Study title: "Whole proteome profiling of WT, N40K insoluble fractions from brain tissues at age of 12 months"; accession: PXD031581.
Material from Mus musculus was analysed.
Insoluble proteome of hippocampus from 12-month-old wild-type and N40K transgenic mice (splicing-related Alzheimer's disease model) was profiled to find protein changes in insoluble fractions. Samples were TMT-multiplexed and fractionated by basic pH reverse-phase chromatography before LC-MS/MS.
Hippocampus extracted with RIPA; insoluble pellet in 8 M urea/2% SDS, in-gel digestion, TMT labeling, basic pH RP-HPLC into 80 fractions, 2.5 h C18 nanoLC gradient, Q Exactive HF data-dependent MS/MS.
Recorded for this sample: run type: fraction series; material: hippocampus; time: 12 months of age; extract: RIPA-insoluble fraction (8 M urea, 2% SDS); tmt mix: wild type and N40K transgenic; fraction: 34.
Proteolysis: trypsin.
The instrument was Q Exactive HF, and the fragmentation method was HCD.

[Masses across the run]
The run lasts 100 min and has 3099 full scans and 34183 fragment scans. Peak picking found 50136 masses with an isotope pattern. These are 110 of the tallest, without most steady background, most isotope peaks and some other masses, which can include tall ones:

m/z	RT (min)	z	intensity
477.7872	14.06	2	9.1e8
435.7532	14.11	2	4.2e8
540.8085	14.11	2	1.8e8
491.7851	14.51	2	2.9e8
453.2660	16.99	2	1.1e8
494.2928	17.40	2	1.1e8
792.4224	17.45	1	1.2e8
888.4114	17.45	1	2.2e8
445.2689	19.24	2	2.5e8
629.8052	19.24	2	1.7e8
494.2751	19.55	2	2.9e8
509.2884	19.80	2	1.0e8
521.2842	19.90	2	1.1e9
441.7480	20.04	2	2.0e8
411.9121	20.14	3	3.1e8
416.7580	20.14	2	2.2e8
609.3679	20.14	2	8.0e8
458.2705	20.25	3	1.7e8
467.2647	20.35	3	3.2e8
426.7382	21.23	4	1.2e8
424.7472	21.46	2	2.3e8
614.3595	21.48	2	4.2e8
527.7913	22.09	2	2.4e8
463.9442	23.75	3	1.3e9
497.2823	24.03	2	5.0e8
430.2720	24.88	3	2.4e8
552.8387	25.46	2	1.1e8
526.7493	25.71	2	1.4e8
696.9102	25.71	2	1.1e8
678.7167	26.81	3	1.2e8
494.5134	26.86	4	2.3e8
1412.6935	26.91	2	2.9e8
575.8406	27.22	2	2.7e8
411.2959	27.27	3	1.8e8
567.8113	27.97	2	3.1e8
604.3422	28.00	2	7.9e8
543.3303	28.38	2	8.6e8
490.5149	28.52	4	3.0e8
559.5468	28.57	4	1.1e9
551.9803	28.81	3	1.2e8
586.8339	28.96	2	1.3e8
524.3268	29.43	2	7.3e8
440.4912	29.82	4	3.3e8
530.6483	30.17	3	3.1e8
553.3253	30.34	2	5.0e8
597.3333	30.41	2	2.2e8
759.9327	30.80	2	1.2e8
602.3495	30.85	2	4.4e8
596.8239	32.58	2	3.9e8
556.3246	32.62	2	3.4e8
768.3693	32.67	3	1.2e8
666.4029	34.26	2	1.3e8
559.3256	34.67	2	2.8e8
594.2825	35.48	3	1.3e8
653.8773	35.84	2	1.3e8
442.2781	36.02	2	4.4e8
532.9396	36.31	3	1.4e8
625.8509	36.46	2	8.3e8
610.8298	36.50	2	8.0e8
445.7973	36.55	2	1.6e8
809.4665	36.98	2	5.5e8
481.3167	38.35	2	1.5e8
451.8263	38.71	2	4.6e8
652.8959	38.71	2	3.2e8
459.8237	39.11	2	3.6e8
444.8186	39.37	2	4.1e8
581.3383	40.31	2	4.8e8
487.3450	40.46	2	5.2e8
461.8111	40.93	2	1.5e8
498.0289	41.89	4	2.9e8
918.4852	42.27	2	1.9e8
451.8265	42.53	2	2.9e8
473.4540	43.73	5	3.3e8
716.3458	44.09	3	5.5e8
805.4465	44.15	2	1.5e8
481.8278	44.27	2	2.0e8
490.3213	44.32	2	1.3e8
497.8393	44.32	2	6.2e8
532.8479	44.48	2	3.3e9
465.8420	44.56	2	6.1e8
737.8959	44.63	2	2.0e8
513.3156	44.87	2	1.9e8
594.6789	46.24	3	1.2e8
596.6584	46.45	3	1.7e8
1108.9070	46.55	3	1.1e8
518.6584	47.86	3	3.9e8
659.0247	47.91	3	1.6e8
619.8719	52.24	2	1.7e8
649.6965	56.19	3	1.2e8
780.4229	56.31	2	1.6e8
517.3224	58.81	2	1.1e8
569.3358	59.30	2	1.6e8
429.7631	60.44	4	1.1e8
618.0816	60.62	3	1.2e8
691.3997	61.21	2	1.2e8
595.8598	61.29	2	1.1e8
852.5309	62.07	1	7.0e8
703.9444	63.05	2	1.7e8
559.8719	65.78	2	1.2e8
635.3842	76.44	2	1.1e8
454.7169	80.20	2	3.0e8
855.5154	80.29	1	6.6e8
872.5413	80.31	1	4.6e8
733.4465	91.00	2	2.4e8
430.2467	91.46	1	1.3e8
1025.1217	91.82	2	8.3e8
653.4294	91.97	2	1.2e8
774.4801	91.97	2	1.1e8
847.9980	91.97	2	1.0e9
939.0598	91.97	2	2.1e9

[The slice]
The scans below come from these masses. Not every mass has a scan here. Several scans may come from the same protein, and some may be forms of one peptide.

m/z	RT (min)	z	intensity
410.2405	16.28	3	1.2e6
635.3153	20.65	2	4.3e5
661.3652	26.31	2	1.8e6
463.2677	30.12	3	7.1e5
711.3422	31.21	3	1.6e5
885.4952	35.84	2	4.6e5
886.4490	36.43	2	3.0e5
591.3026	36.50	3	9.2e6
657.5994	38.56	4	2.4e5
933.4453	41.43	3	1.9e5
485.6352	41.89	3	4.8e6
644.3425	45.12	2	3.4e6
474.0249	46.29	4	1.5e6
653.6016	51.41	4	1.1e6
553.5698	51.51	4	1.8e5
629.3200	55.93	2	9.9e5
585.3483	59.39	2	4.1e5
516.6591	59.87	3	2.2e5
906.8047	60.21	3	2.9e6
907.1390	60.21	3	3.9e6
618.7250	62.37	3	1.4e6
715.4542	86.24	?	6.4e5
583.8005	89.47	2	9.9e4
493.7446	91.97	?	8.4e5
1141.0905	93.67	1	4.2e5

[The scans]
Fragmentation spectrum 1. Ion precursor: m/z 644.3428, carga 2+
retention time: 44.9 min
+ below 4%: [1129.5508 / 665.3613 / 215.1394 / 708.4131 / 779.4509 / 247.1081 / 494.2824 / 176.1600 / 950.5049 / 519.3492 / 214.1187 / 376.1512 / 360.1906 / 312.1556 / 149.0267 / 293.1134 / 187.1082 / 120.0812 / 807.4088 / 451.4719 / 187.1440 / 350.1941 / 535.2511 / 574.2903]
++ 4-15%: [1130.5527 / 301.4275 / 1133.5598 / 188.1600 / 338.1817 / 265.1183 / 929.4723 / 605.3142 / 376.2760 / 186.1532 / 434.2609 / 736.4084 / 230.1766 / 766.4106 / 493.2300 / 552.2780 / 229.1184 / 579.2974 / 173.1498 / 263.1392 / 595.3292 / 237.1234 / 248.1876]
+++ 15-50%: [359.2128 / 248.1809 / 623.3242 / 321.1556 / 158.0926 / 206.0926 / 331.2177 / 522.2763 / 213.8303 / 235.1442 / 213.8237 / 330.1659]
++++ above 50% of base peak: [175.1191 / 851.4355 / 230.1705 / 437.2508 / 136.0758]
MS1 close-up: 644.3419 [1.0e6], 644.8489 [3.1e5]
Call: [TMT6plex]-EYTLDVYR [very strong, 99%]
Interpreted peaks:
136.08  immonium Y
158.09  y1-17
175.12  y1
187.14  internal-TL-28
215.14  internal-TL
229.12  internal-LD
230.17  whole tag
235.14  internal-VY-28
237.12  internal-YT-28
247.11  internal-YT-18
263.14  internal-VY
265.12  internal-YT
312.16  internal-TLD-18
321.16  y2-17
330.17  internal-TLD
331.22  a1
338.18  y2
359.21  b1
437.25  y3
493.23  internal-YTLD
494.28  a2
522.28  b2
535.25  y4-17
552.28  y4
595.33  a3
605.31  b3-18
623.32  b3
665.36  y5
708.41  a4
736.41  b4
766.41  y6
851.44  b5
929.47  y7
950.50  b6

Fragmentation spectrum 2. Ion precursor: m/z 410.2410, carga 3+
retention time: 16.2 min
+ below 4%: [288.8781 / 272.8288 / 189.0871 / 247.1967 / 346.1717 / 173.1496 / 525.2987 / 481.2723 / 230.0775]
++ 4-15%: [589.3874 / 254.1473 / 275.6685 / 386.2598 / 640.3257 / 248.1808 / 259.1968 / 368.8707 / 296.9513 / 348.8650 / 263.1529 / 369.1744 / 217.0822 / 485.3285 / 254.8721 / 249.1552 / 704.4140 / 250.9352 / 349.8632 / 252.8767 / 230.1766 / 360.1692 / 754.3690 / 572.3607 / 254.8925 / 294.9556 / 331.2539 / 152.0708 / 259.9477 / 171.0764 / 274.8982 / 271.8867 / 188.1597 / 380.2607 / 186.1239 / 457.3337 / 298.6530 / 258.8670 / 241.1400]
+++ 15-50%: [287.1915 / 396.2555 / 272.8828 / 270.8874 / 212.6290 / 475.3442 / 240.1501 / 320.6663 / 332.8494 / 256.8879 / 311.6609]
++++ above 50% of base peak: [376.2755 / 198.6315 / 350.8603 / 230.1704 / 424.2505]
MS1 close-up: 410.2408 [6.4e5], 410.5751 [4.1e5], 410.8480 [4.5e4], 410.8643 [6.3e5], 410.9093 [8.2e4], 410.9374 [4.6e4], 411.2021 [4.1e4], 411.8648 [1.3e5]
Call: [TMT6plex]-GHTDNVK[TMT6plex] [very strong, 99%]
Interpreted peaks:
189.09  internal-TD-28
212.63  b2(2+)
217.08  internal-TD
230.08  internal-DN
230.17  whole tag
254.15  b3-18(2+)
259.20  a1
263.15  b3(2+)
287.19  b1
311.66  b4-18(2+)
320.67  b4(2+)
369.17  b5-17(2+)
376.28  y1
396.26  a2
424.25  b2
457.33  y2-18
475.34  y2
525.30  b3
572.36  y3-17
589.39  y3
640.33  b4
704.41  y4
754.37  b5

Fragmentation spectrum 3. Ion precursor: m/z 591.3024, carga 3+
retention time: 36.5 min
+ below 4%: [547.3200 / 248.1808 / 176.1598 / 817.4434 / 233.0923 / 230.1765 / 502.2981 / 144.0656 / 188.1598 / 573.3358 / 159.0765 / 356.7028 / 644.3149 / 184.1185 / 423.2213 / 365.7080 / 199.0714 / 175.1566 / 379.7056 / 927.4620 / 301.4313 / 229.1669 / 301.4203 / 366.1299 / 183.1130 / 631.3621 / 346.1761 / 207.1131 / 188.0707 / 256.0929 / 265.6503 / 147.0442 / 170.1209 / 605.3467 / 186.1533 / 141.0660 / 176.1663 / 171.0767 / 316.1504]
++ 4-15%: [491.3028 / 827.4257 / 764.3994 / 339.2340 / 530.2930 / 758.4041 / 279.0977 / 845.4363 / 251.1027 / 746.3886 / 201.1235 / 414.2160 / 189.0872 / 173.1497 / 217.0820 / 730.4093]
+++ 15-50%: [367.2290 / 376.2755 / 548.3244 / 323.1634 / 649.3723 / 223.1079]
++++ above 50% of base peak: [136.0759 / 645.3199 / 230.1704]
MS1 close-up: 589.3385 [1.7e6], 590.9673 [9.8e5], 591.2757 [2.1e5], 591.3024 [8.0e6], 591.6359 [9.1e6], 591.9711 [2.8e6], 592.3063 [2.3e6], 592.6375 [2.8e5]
Call: [TMT6plex]-HYDLSYDTGDK[TMT6plex] [very strong, 99%]
Interpreted peaks:
136.08  immonium Y
141.07  internal-TG-18
159.08  internal-TG
183.11  internal-LS-18
184.12  b1(2+)
189.09  internal-DT-28
199.07  internal-DT-18
201.12  internal-LS
217.08  internal-DT
223.11  internal-SY-28
230.17  whole tag
233.09  internal-SY-18
251.10  internal-SY
265.65  b2(2+)
279.10  internal-YD
316.15  internal-DLS
323.16  b3(2+)
339.23  a1
366.13  internal-SYD
367.23  b1
376.28  y1
379.71  b4(2+)
414.22  b5-18(2+)
423.22  b5(2+)
491.30  y2
502.30  a2
530.29  b2
548.32  y3
631.36  y4-18
645.32  b3
649.37  y4
730.41  a4
746.39  y5-18
758.40  b4
764.40  y5
817.44  a5
827.43  b5-18
845.44  b5
927.46  y6

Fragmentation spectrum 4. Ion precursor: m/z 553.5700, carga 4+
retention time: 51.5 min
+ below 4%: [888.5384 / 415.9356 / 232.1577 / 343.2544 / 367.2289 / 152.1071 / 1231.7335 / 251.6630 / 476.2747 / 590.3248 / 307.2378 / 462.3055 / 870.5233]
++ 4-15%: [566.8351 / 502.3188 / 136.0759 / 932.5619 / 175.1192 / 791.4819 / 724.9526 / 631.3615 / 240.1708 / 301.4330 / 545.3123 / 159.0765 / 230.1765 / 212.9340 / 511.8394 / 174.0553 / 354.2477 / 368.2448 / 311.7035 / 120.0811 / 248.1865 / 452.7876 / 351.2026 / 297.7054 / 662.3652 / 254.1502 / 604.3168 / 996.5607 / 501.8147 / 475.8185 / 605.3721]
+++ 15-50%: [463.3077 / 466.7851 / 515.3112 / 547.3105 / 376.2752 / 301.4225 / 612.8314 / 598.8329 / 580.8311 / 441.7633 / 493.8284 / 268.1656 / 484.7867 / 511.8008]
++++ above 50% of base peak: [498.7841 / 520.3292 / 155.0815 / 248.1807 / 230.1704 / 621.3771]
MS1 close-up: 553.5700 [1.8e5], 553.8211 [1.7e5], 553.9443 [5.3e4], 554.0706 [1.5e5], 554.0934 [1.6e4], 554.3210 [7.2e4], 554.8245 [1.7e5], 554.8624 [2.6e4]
Call: [TMT6plex]-RVHLM[Oxidation]NPMVPGLTGSK[TMT6plex] [very strong, 99%]
Interpreted peaks:
155.08  internal-PG
159.08  internal-TG
230.17  whole tag
232.16  y2(2+)
251.66  y3-18(2+)
254.15  internal-VPG
268.17  internal-PGL
311.70  b3(2+)
368.24  b4(2+)
376.28  y1
441.76  b5(2+)
463.31  y2
498.78  b6(2+)
502.32  y3-18
520.33  y3
547.31  b7(2+)
604.32  b8-17(2+)
605.37  b3-17
612.83  b8(2+)
621.38  y4
662.37  b9(2+)
791.48  y6
870.52  y7-18
888.54  y7
932.56  b6-64
996.56  b6

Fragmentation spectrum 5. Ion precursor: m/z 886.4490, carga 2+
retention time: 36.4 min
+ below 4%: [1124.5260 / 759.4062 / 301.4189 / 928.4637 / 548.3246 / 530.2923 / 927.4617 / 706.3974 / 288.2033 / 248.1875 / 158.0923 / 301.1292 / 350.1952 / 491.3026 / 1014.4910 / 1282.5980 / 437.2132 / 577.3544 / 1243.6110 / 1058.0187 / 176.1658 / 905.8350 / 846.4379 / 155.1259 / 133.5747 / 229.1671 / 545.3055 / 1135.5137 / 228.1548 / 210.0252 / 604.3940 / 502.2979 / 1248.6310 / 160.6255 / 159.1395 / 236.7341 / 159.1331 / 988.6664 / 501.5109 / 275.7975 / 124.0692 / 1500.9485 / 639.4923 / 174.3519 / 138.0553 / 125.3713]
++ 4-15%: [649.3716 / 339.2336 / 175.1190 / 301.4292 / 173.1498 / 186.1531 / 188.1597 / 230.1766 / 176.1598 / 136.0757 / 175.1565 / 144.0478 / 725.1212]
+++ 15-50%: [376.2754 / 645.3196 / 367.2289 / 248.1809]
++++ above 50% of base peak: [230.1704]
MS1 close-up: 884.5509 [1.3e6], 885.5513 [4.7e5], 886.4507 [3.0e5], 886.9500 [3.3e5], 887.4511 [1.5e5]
The same neutral mass as scan 3, at another charge and at about the same time. Shared peaks include that scan's b1, b2, b3, y1, y2, y3, y4 and y6.
Call: [TMT6plex]-HYDLSYDTGDK[TMT6plex] [very strong, 99%]
Interpreted peaks:
136.08  immonium Y
230.17  whole tag
339.23  a1
367.23  b1
376.28  y1
491.30  y2
502.30  a2
530.29  b2
548.32  y3
645.32  b3
649.37  y4
927.46  y6
1014.49  y7

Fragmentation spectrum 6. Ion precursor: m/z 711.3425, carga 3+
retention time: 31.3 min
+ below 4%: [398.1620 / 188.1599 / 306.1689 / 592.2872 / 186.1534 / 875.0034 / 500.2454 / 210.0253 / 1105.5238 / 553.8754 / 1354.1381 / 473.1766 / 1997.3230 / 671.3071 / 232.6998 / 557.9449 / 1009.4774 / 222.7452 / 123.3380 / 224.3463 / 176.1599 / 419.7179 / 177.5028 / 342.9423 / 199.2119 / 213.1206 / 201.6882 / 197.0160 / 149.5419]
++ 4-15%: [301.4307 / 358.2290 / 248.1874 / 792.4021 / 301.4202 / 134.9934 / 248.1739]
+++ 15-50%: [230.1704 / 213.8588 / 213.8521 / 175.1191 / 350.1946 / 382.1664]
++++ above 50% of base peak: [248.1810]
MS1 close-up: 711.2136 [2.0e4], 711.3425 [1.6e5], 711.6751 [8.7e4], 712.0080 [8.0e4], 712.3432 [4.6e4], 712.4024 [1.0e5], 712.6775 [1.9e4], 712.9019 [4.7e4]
Call: unknown

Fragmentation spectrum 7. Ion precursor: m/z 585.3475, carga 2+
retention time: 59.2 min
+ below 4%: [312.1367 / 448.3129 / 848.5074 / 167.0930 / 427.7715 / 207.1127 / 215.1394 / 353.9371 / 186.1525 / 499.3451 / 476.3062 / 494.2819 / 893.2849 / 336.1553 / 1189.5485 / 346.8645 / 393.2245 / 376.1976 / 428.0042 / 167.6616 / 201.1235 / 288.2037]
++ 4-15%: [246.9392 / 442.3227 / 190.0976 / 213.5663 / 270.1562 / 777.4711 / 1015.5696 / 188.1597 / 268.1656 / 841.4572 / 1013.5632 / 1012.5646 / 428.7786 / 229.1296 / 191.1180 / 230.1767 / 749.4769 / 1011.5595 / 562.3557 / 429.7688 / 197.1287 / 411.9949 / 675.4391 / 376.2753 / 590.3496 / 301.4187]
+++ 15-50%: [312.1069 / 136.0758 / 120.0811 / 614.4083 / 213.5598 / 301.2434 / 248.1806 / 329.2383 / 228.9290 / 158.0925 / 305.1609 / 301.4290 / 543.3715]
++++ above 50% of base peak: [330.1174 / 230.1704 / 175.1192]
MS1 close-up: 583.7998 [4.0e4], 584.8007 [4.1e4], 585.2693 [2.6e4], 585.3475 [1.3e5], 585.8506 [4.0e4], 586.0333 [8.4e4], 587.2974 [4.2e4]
Call: [TMT6plex]-VLTAYAFR [very strong, 99%]
Interpreted peaks:
120.08  immonium F
136.08  immonium Y
158.09  y1-17
175.12  y1
230.17  whole tag
301.24  a1
305.16  y2-17
329.24  b1
336.16  internal-TAY
376.20  y3-17
393.22  y3
442.32  b2
543.37  b3
614.41  b4
749.48  a5
777.47  b5
841.46  y7
848.51  b6

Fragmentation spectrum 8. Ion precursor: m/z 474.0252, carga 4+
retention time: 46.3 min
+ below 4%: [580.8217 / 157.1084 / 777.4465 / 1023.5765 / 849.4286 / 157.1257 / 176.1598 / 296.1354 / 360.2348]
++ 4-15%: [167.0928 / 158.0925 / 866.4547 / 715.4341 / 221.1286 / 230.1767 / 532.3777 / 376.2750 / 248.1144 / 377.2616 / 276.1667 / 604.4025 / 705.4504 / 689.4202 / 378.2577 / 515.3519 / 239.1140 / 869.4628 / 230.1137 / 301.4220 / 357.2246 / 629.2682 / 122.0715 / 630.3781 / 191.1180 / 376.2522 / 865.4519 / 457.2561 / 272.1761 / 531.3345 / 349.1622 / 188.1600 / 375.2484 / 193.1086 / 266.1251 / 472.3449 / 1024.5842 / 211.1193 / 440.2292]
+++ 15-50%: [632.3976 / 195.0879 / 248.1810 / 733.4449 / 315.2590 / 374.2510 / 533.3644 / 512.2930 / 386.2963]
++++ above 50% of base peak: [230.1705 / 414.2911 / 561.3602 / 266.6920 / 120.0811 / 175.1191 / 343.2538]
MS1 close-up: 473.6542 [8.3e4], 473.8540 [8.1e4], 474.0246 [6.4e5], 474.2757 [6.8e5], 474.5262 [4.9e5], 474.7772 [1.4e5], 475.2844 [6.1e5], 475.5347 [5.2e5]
Call: [TMT6plex]-LAFATHGATFDK[TMT6plex]R [strong, 90%]
Interpreted peaks:
120.08  immonium F
157.11  y1-18
158.09  y1-17
167.09  internal-HG-28
175.12  y1
195.09  internal-HG
211.12  internal-TH-28
230.11  internal-GAT
230.17  whole tag
239.11  internal-TH
266.13  internal-HGA
266.69  y2(2+)
296.14  internal-THG
315.26  a1
343.25  b1
386.30  a2
414.29  b2
512.29  y7(2+)
515.35  y2-17
532.38  y2
533.36  a3
561.36  b3
580.82  y8(2+)
604.40  a4
630.38  y3-17
632.40  b4
705.45  a5
715.43  b5-18
733.44  b5
777.45  y4-17
1023.58  y7
1024.58  y7 13C

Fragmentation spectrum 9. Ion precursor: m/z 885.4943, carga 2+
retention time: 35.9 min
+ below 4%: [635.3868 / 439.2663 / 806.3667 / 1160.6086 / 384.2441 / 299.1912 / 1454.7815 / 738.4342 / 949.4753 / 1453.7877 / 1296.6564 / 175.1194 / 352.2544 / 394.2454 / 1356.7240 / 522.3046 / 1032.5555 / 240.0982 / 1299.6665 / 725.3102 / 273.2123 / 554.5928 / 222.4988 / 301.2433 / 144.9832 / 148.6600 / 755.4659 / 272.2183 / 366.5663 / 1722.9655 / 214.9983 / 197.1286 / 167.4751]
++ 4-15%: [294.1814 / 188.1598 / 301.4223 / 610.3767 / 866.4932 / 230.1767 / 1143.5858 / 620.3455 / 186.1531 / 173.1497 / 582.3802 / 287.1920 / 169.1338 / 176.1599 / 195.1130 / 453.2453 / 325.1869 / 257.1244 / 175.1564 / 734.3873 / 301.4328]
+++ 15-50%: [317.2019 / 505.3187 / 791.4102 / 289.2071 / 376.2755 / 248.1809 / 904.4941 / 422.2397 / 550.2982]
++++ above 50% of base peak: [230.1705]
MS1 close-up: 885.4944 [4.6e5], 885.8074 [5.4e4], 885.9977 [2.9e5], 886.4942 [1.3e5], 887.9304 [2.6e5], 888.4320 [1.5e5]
Call: [TMT6plex]-SPPVQQIGNDEK[TMT6plex] [very strong, 99%]
Interpreted peaks:
230.17  whole tag
289.21  a1
294.18  internal-PPV
317.20  b1
325.19  internal-PVQ
376.28  y1
422.24  internal-PPVQ
453.25  internal-PVQQ
505.32  y2
550.30  internal-PPVQQ
582.38  a4
610.38  b4
620.35  y3
734.39  y4
738.43  b5
791.41  y5
866.49  b6
904.49  y6
1032.56  y7
1143.59  y8-17
1160.61  y8
1356.72  y10
1453.79  y11
1454.78  y11 13C

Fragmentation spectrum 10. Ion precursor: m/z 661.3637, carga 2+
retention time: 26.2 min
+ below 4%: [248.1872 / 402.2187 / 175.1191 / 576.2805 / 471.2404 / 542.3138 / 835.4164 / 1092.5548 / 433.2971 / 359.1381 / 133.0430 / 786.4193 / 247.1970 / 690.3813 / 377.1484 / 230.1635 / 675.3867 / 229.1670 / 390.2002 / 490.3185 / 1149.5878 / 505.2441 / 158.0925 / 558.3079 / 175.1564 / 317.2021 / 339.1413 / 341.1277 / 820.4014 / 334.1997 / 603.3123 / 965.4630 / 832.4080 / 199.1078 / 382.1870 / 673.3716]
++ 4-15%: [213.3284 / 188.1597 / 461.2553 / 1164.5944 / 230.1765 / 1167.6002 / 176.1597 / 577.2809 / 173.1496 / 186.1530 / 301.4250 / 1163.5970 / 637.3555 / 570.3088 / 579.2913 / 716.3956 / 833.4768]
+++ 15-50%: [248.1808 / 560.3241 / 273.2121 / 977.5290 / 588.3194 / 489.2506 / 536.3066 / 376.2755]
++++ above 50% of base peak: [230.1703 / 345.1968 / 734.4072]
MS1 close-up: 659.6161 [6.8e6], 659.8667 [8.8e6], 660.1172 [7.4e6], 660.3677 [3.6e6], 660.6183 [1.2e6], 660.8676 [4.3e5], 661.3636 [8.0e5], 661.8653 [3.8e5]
Call: [TMT6plex]-N[Deamidated]GSVPTC[Carbamidomethyl]K[TMT6plex] [very strong, 99%]
Interpreted peaks:
133.04  immonium C(cam)
199.11  internal-PT
230.17  whole tag
317.20  a1
341.13  internal-PTC[Carbamidomethyl]-18
345.20  b1
359.14  internal-PTC[Carbamidomethyl]
376.28  y1
402.22  b2
461.26  a3
471.24  b3-18
489.25  b3
536.31  y2
560.32  a4
570.31  b4-18
588.32  b4
637.36  y3
716.40  y4-18
734.41  y4
786.42  b6
833.48  y5
977.53  y7

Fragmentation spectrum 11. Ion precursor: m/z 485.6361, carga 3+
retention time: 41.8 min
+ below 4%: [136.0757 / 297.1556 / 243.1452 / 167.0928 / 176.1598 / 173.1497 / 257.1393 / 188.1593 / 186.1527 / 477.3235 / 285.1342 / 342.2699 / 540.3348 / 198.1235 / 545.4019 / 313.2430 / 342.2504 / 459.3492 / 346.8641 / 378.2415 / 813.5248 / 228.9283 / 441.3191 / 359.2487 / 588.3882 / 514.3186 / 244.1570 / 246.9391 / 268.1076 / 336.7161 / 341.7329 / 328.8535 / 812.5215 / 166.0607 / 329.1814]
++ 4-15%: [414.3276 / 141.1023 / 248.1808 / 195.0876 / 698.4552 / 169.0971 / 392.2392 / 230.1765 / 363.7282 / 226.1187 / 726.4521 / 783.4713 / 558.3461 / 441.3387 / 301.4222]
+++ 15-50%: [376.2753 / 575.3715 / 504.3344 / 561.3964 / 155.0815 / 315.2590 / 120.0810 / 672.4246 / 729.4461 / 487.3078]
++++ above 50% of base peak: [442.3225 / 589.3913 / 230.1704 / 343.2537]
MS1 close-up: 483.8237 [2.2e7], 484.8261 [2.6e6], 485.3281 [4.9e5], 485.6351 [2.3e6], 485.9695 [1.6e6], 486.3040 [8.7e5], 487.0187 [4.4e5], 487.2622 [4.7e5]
Call: [TMT6plex]-LVFHGPAQK[TMT6plex] [very strong, 99%]
Interpreted peaks:
120.08  immonium F
141.10  internal-PA-28
155.08  internal-GP
167.09  internal-HG-28
169.10  internal-PA
195.09  internal-HG
226.12  internal-GPA
230.17  whole tag
244.16  y2-17(2+)
257.14  internal-FH-28
285.13  internal-FH
297.16  internal-PAQ
315.26  a1
336.72  y4(2+)
343.25  b1
359.25  y1-17
363.73  b4(2+)
376.28  y1
392.24  b5(2+)
414.33  a2
442.32  b2
487.31  y2-17
504.33  y2
558.35  y3-17
561.40  a3
575.37  y3
589.39  b3
672.42  y4
698.46  a4
726.45  b4
729.45  y5
783.47  b5

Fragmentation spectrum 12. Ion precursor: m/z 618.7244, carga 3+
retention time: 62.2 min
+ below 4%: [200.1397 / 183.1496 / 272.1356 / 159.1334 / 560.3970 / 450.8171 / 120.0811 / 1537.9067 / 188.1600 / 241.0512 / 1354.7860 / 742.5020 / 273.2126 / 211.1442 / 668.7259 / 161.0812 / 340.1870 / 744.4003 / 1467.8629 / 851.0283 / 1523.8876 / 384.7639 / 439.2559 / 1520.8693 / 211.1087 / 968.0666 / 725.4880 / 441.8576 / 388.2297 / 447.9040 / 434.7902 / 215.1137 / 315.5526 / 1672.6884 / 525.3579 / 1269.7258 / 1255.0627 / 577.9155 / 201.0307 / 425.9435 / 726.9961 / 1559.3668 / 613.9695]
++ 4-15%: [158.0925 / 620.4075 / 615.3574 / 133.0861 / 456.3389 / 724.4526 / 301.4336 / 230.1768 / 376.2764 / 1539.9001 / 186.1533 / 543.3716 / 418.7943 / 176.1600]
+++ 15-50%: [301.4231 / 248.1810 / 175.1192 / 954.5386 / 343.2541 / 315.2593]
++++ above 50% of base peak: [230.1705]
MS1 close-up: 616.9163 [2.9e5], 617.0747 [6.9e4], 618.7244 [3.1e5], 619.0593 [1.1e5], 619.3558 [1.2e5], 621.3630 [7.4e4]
Call: [TMT6plex]-ILSK[TMT6plex]PIEVQVGGR [very strong, 99%]
Interpreted peaks:
158.09  y1-17
175.12  y1
215.11  y2-17
230.17  whole tag
272.14  y3-17
315.26  a1
340.19  internal-PIE
343.25  b1
388.23  y4
439.26  internal-PIEV
450.82  b4(2+)
456.34  b2
525.36  b3-18
543.37  b3
615.36  y6
620.41  b7(2+)
744.40  y7
954.54  y9

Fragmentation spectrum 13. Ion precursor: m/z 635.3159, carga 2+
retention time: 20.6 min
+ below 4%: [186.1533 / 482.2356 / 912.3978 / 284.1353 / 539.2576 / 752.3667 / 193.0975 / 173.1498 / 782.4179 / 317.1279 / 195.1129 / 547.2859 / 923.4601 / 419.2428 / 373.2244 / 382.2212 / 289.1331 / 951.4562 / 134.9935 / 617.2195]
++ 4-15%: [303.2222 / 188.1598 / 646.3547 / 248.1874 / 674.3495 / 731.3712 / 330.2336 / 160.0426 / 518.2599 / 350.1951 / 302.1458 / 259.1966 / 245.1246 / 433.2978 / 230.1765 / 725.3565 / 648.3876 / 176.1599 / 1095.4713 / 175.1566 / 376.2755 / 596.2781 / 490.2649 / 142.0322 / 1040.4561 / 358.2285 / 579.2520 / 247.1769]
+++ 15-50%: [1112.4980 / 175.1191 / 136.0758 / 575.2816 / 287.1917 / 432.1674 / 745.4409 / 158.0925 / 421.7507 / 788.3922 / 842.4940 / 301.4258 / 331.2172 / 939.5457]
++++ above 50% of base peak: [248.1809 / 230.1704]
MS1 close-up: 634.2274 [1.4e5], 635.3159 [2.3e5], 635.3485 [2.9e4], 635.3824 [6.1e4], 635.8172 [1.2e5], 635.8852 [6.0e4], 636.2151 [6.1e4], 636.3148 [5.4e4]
Call: [TMT6plex]-GAC[Carbamidomethyl]GVGGYGSR [very strong, 99%]
Interpreted peaks:
136.08  immonium Y
158.09  y1-17
175.12  y1
230.17  whole tag
245.12  y2-17
259.20  a1
287.19  b1
302.15  y3-17
317.13  internal-C[Carbamidomethyl]GV
330.23  a2
358.23  b2
482.24  y4
490.26  a3
518.26  b3
539.26  y5
547.29  a4
575.28  b4
579.25  y6-17
596.28  y6
646.35  a5
674.35  b5
731.37  b6
752.37  y8
788.39  b7
912.40  y9
923.46  a8
951.46  b8

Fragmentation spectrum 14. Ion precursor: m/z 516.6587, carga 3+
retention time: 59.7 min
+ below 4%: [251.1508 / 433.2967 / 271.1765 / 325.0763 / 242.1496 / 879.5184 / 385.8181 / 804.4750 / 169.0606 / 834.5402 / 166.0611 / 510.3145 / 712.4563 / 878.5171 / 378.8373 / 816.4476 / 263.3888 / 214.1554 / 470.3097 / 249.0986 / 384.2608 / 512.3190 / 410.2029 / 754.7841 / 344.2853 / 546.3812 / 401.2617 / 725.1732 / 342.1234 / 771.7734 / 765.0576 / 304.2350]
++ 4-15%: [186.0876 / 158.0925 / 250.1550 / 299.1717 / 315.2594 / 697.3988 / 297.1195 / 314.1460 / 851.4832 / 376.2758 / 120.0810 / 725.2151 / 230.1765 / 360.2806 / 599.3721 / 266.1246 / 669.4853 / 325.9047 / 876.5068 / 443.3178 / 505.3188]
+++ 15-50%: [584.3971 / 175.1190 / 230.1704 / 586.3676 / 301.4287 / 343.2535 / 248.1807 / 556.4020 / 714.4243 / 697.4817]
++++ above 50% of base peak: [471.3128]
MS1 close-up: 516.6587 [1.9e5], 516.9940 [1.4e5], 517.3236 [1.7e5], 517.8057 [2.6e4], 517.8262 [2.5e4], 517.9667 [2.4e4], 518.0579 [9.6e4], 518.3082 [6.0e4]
Call: [TMT6plex]-LQILHQGQLLR [very strong, 99%]
Interpreted peaks:
158.09  y1-17
175.12  y1
186.09  internal-QG
214.16  internal-QI-28
230.17  whole tag
242.15  internal-QI
251.15  internal-LH
266.12  internal-HQ
271.18  y2-17
299.17  internal-GQL
314.15  internal-QGQ
315.26  a1
343.25  b1
384.26  y3-17
443.32  a2
471.31  b2
510.31  b7(2+)
512.32  y4-17
556.40  a3
584.40  b3
586.37  y5
669.49  a4
697.40  y6-17
697.48  b4
714.42  y6
834.54  b5
851.48  y7

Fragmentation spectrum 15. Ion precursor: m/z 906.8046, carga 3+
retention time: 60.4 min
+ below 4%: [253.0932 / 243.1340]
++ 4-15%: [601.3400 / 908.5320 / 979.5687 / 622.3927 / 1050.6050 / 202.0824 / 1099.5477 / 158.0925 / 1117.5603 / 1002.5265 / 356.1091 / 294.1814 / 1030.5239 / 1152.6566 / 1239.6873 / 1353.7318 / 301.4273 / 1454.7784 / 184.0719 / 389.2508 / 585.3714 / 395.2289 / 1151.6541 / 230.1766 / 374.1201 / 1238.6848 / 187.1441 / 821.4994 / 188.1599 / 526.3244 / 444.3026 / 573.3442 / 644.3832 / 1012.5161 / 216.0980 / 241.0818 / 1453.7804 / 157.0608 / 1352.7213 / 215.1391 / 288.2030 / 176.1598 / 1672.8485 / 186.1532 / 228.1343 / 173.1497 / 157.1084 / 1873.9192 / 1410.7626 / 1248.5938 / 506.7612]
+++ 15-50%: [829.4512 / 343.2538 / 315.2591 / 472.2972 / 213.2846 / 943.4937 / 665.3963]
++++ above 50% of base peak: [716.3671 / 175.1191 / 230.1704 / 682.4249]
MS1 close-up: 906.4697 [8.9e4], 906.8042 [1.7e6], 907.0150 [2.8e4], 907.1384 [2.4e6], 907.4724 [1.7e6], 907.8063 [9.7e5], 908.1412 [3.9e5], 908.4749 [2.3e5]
Call: [TMT6plex]-LEEDINSSMTNSTAASRPPVTLR [very strong, 99%]
Interpreted peaks:
157.11  y1-18
158.09  y1-17
175.12  y1
184.07  internal-NS-18
187.14  internal-TL-28
202.08  internal-NS
215.14  internal-TL
216.10  internal-TN
228.13  internal-IN
230.17  whole tag
288.20  y2
294.18  internal-PPV
315.26  a1
343.25  b1
356.11  internal-EED-18
374.12  internal-EED
389.25  y3
395.23  internal-PPVT
444.30  a2
472.30  b2
573.34  a3
585.37  y5
601.34  b3
665.40  y6-17
682.42  y6
716.37  b4
821.50  y7-17
829.45  b5
908.53  y8-17
943.49  b6
979.57  y9-17
1002.53  a7
1012.52  b7-18
1030.52  b7
1050.61  y10-17
1099.55  b8-18
1117.56  b8
1151.65  y11-17
1152.66  y11-17 13C
1238.68  y12-17
1239.69  y12-17 13C
1248.59  b9
1352.72  y13-17
1353.73  y13-17 13C
1453.78  y14-17
1454.78  y14-17 13C

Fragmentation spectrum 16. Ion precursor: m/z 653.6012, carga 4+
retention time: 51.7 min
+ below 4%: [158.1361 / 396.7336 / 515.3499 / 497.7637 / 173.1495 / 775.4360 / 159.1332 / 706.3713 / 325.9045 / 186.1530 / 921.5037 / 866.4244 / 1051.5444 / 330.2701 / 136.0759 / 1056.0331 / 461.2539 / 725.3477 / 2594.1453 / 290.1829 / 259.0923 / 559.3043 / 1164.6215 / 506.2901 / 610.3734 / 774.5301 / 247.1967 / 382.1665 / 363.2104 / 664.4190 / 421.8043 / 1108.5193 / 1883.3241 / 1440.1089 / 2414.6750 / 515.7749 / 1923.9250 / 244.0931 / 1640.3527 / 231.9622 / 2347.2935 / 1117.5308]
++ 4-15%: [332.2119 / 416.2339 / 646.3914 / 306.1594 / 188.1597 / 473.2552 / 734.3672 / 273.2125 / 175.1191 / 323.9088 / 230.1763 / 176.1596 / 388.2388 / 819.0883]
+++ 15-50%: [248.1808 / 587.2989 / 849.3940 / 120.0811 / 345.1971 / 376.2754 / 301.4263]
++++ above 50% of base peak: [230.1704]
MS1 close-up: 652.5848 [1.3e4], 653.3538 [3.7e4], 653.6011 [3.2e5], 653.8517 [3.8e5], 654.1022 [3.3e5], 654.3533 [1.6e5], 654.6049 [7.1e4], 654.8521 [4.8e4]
Call: [TMT6plex]-DAGNFDQNK[TMT6plex]LEEEMRK[TMT6plex] [very strong, 99%]
Interpreted peaks:
120.08  immonium F
230.17  whole tag
244.09  internal-DQ
259.09  internal-EE
332.21  y3(2+)
345.20  b1
376.28  y1
388.24  a2
396.73  y4(2+)
416.23  b2
461.25  y5(2+)
473.26  b3
515.35  y2-17
559.30  a4
587.30  b4
646.39  y3-17
706.37  a5
734.37  b5
775.44  y4-17
849.39  b6
921.50  y5

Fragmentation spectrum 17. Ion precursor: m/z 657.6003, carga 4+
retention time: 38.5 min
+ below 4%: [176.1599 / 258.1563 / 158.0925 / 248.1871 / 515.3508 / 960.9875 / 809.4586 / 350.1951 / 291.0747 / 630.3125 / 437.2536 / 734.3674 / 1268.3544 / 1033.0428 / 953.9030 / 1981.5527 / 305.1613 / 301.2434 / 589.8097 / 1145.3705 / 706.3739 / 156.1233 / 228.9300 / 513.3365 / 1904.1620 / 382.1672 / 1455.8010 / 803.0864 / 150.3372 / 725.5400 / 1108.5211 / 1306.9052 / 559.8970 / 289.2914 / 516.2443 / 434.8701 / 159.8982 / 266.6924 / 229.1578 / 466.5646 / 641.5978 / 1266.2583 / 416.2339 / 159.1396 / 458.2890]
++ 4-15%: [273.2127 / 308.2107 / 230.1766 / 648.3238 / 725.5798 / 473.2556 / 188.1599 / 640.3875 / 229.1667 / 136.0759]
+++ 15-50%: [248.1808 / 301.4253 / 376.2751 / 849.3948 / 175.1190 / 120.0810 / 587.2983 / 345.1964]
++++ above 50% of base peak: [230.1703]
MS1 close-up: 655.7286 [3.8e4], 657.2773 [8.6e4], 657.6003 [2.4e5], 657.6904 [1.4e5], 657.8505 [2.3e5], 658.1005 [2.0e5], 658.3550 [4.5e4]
Against scan 16, the neutral mass is about 16.00 Da heavier. Shared peaks include scan 16's b1, b2, b3, b4, b5, b6 and y1.
Call: [TMT6plex]-DAGNFDQNK[TMT6plex]LEEEM[Oxidation]RK[TMT6plex] [very strong, 99%]
Interpreted peaks:
120.08  immonium F
230.17  whole tag
266.69  y2(2+)
345.20  b1
376.28  y1
416.23  b2
473.26  b3
515.35  y2-17
587.30  b4
641.60  prec-64(4+)
706.37  a5
734.37  b5
849.39  b6

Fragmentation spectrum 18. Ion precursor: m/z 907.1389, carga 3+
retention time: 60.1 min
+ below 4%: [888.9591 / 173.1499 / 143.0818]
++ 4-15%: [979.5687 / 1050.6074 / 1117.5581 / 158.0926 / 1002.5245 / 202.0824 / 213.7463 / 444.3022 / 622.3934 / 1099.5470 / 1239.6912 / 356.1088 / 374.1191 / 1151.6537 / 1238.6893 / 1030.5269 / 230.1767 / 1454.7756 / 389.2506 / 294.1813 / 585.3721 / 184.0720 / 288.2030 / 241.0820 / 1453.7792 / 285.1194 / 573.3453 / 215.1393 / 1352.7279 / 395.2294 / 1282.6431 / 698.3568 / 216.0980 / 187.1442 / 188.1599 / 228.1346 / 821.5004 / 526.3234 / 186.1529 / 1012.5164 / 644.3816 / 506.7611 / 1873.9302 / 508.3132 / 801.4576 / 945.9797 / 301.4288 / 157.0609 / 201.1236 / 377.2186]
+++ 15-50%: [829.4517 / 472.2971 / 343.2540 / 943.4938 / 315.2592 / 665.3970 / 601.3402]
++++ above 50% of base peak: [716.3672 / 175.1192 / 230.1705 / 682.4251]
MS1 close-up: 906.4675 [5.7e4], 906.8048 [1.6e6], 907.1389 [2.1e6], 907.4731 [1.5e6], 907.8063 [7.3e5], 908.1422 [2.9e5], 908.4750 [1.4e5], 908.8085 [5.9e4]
Call: [TMT6plex]-LEEDINSSMTNSTAASRPPVTLR with an M+1 precursor [strong, 85%]; something else [very weak, 15%]
Interpreted peaks:
143.08  internal-AA
158.09  y1-17
175.12  y1
184.07  internal-NS-18
187.14  internal-TL-28
201.12  internal-VT
202.08  internal-NS
215.14  internal-TL
216.10  internal-TN
228.13  internal-IN
230.17  whole tag
288.20  y2
294.18  internal-PPV
315.26  a1
343.25  b1
356.11  internal-EED-18
374.12  internal-EED
389.25  y3
395.23  internal-PPVT
444.30  a2
472.30  b2
508.31  internal-PPVTL
573.35  a3
585.37  y5
601.34  b3
665.40  y6-17
682.43  y6
698.36  b4-18
716.37  b4
801.46  a5
821.50  y7-17
829.45  b5
943.49  b6
979.57  y9-17
1002.52  a7
1012.52  b7-18
1030.53  b7
1050.61  y10-17
1099.55  b8-18
1117.56  b8
1151.65  y11-17
1238.69  y12-17
1239.69  y12-17 13C
1352.73  y13-17
1453.78  y14-17
1454.78  y14-17 13C

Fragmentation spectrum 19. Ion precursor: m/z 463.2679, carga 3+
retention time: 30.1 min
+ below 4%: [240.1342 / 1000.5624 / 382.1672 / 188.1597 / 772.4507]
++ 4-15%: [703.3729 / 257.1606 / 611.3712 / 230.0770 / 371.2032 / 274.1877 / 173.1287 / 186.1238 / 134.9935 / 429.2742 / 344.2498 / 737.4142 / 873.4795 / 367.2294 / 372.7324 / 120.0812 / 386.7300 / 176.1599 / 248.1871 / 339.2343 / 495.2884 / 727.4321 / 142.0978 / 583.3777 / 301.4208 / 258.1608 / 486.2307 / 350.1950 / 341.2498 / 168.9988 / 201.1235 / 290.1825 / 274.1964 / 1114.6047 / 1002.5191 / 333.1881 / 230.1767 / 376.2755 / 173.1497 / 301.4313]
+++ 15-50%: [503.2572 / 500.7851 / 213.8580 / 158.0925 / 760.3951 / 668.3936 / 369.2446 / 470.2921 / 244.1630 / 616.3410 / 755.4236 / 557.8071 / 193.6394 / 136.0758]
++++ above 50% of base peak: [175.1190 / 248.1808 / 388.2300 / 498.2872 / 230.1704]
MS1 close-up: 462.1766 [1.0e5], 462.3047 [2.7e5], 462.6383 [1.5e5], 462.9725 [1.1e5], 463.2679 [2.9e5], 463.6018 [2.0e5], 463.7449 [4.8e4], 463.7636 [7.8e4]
Call: [TMT6plex]-RELGSLDNVR [very strong, 99%]
Interpreted peaks:
158.09  y1-17
173.13  internal-SL-28
175.12  y1
193.64  b1(2+)
201.12  internal-SL
230.08  internal-DN
230.17  whole tag
257.16  y2-17
258.16  b2(2+)
274.19  y2
371.20  y3-17
386.73  b5(2+)
388.23  y3
486.23  y4-17
498.29  b2-17
500.79  b7(2+)
503.26  y4
557.81  b8(2+)
611.37  b3-17
616.34  y5
668.39  b4-17
703.37  y6
755.42  b5-17
760.40  y7
772.45  b5
873.48  y8
1000.56  b7
1002.52  y9
1114.60  b8

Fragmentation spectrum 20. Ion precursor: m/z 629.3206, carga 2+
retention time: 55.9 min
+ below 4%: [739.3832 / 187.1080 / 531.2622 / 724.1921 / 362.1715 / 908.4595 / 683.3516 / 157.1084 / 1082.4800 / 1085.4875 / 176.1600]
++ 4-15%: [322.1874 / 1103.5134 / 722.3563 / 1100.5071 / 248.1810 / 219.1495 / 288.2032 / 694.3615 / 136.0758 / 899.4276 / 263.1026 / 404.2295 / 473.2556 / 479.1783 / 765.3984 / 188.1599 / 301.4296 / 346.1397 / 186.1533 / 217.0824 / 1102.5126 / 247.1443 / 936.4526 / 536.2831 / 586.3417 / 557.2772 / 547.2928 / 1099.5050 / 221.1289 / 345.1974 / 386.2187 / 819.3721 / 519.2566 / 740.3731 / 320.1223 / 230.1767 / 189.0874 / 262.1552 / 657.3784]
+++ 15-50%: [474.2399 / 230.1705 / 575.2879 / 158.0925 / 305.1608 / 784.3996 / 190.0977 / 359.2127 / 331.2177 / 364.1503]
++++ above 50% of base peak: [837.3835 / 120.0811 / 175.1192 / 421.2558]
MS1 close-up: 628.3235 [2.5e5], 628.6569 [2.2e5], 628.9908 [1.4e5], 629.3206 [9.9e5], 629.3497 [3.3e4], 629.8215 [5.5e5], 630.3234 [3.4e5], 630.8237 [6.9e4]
Call: [TMT6plex]-EDTFDVFR [very strong, 99%]
Interpreted peaks:
120.08  immonium F
157.11  y1-18
158.09  y1-17
175.12  y1
189.09  internal-DT-28
217.08  internal-DT
219.15  internal-VF-28
230.17  whole tag
247.14  internal-VF
263.10  internal-FD
305.16  y2-17
322.19  y2
331.22  a1
346.14  internal-DTF-18
359.21  b1
362.17  internal-FDV
364.15  internal-DTF
404.23  y3-17
421.26  y3
474.24  b2
479.18  internal-DTFD
519.26  y4-17
536.28  y4
547.29  a3
557.28  b3-18
575.29  b3
683.35  y5
694.36  a4
722.36  b4
784.40  y6
819.37  b5-18
837.38  b5
899.43  y7
908.46  a6
936.45  b6

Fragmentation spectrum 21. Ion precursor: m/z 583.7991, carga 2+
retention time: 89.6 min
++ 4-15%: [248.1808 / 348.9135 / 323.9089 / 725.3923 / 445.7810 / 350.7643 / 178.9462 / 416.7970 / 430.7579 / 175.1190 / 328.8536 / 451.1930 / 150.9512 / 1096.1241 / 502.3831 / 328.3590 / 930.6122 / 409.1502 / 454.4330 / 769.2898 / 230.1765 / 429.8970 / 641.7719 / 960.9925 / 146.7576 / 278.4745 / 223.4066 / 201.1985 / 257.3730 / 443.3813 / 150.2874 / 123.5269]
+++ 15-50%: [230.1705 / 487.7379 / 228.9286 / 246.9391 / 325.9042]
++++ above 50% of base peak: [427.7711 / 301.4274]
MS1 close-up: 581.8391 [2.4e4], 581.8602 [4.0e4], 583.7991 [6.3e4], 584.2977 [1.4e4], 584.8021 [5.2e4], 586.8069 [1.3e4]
Call: unknown

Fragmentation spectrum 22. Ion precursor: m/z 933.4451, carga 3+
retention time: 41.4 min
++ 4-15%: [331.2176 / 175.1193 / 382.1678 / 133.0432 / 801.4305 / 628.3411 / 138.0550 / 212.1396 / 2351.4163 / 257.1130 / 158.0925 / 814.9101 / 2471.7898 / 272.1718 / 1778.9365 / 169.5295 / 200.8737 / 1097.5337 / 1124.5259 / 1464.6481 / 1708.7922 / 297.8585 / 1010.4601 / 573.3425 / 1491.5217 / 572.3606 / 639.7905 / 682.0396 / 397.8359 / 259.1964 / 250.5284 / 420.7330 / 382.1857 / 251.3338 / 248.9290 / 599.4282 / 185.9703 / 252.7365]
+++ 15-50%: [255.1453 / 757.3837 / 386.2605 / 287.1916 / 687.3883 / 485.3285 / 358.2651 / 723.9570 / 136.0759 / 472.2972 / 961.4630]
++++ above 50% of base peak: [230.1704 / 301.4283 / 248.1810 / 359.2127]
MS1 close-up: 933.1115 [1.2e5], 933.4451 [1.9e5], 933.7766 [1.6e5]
Call: [TMT6plex]-GVVSDNC[Carbamidomethyl]YPFSGREQN[Deamidated]EASPTPR with an M+1 precursor [moderate, 75%]; [TMT6plex]-GVVSDNC[Carbamidomethyl]YPFSGREQNEASPTPR with an M+2 precursor [very weak, 10%]
Either deamidation, or the instrument picked a heavier isotope.
Interpreted peaks, taking the likeliest candidate:
133.04  immonium C(cam)
136.08  immonium Y
158.09  y1-17
175.12  y1
230.17  whole tag
255.15  y2-17
259.20  a1
272.17  y2
287.19  b1
358.27  a2
386.26  b2
485.33  b3
572.36  b4
628.34  y6
687.39  b5
757.38  y7
801.43  b6
961.46  b7
1124.53  b8

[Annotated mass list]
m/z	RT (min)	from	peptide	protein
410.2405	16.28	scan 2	[TMT6plex]-GHTDNVK[TMT6plex]	Wdr48
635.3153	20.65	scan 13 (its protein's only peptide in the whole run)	[TMT6plex]-GAC[Carbamidomethyl]GVGGYGSR	KRT5 of Homo sapiens (or a close relative), a contaminant (rests on one peptide)
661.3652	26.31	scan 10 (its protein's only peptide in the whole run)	[TMT6plex]-N[Deamidated]GSVPTC[Carbamidomethyl]K[TMT6plex]	Myo1b (rests on one peptide)
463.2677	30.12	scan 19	[TMT6plex]-RELGSLDNVR	Blvra
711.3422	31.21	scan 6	unknown	-
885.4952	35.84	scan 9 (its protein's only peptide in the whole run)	[TMT6plex]-SPPVQQIGNDEK[TMT6plex]	Pdzd4 (rests on one peptide)
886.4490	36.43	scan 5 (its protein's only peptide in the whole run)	[TMT6plex]-HYDLSYDTGDK[TMT6plex]	Gad2 (rests on one peptide)
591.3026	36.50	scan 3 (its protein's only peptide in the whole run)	[TMT6plex]-HYDLSYDTGDK[TMT6plex]	Gad2 (rests on one peptide)
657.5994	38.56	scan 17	[TMT6plex]-DAGNFDQNK[TMT6plex]LEEEM[Oxidation]RK[TMT6plex]	Ddx46
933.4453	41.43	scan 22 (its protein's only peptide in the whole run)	[TMT6plex]-GVVSDNC[Carbamidomethyl]YPFSGREQN[Deamidated]EASPTPR with an M+1 precursor (uncertain)	Tinagl1 (rests on one peptide)
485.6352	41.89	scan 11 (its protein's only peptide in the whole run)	[TMT6plex]-LVFHGPAQK[TMT6plex]	Abcg2 (rests on one peptide)
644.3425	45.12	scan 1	[TMT6plex]-EYTLDVYR	Yars1
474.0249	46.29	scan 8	[TMT6plex]-LAFATHGATFDK[TMT6plex]R	-
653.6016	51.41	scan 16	[TMT6plex]-DAGNFDQNK[TMT6plex]LEEEMRK[TMT6plex]	Ddx46
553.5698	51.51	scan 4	[TMT6plex]-RVHLM[Oxidation]NPMVPGLTGSK[TMT6plex]	Yars1
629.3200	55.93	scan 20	[TMT6plex]-EDTFDVFR	Sugp2
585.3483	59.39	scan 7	[TMT6plex]-VLTAYAFR	Tbc1d9b (or a close relative)
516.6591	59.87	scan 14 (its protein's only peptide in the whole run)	[TMT6plex]-LQILHQGQLLR	Chrd (rests on one peptide)
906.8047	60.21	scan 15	[TMT6plex]-LEEDINSSMTNSTAASRPPVTLR	Pcbp1
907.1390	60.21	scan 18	[TMT6plex]-LEEDINSSMTNSTAASRPPVTLR with an M+1 precursor	Pcbp1
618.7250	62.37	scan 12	[TMT6plex]-ILSK[TMT6plex]PIEVQVGGR	Ddx46
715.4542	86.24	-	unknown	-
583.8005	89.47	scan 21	unknown	-
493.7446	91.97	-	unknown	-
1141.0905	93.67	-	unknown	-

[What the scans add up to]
- Scans 1 and 4: 2 peptides of Tyrosine--tRNA ligase, cytoplasmic (Yars1, Q91WQ3). These scans cover residues 128-135 and 207-222 of its 528 residues.
- Scans 12, 16 and 17: 2 peptides of Probable ATP-dependent RNA helicase DDX46 (Ddx46, Q569Z5). These scans cover residues 147-162 and 574-586 of its 1032 residues.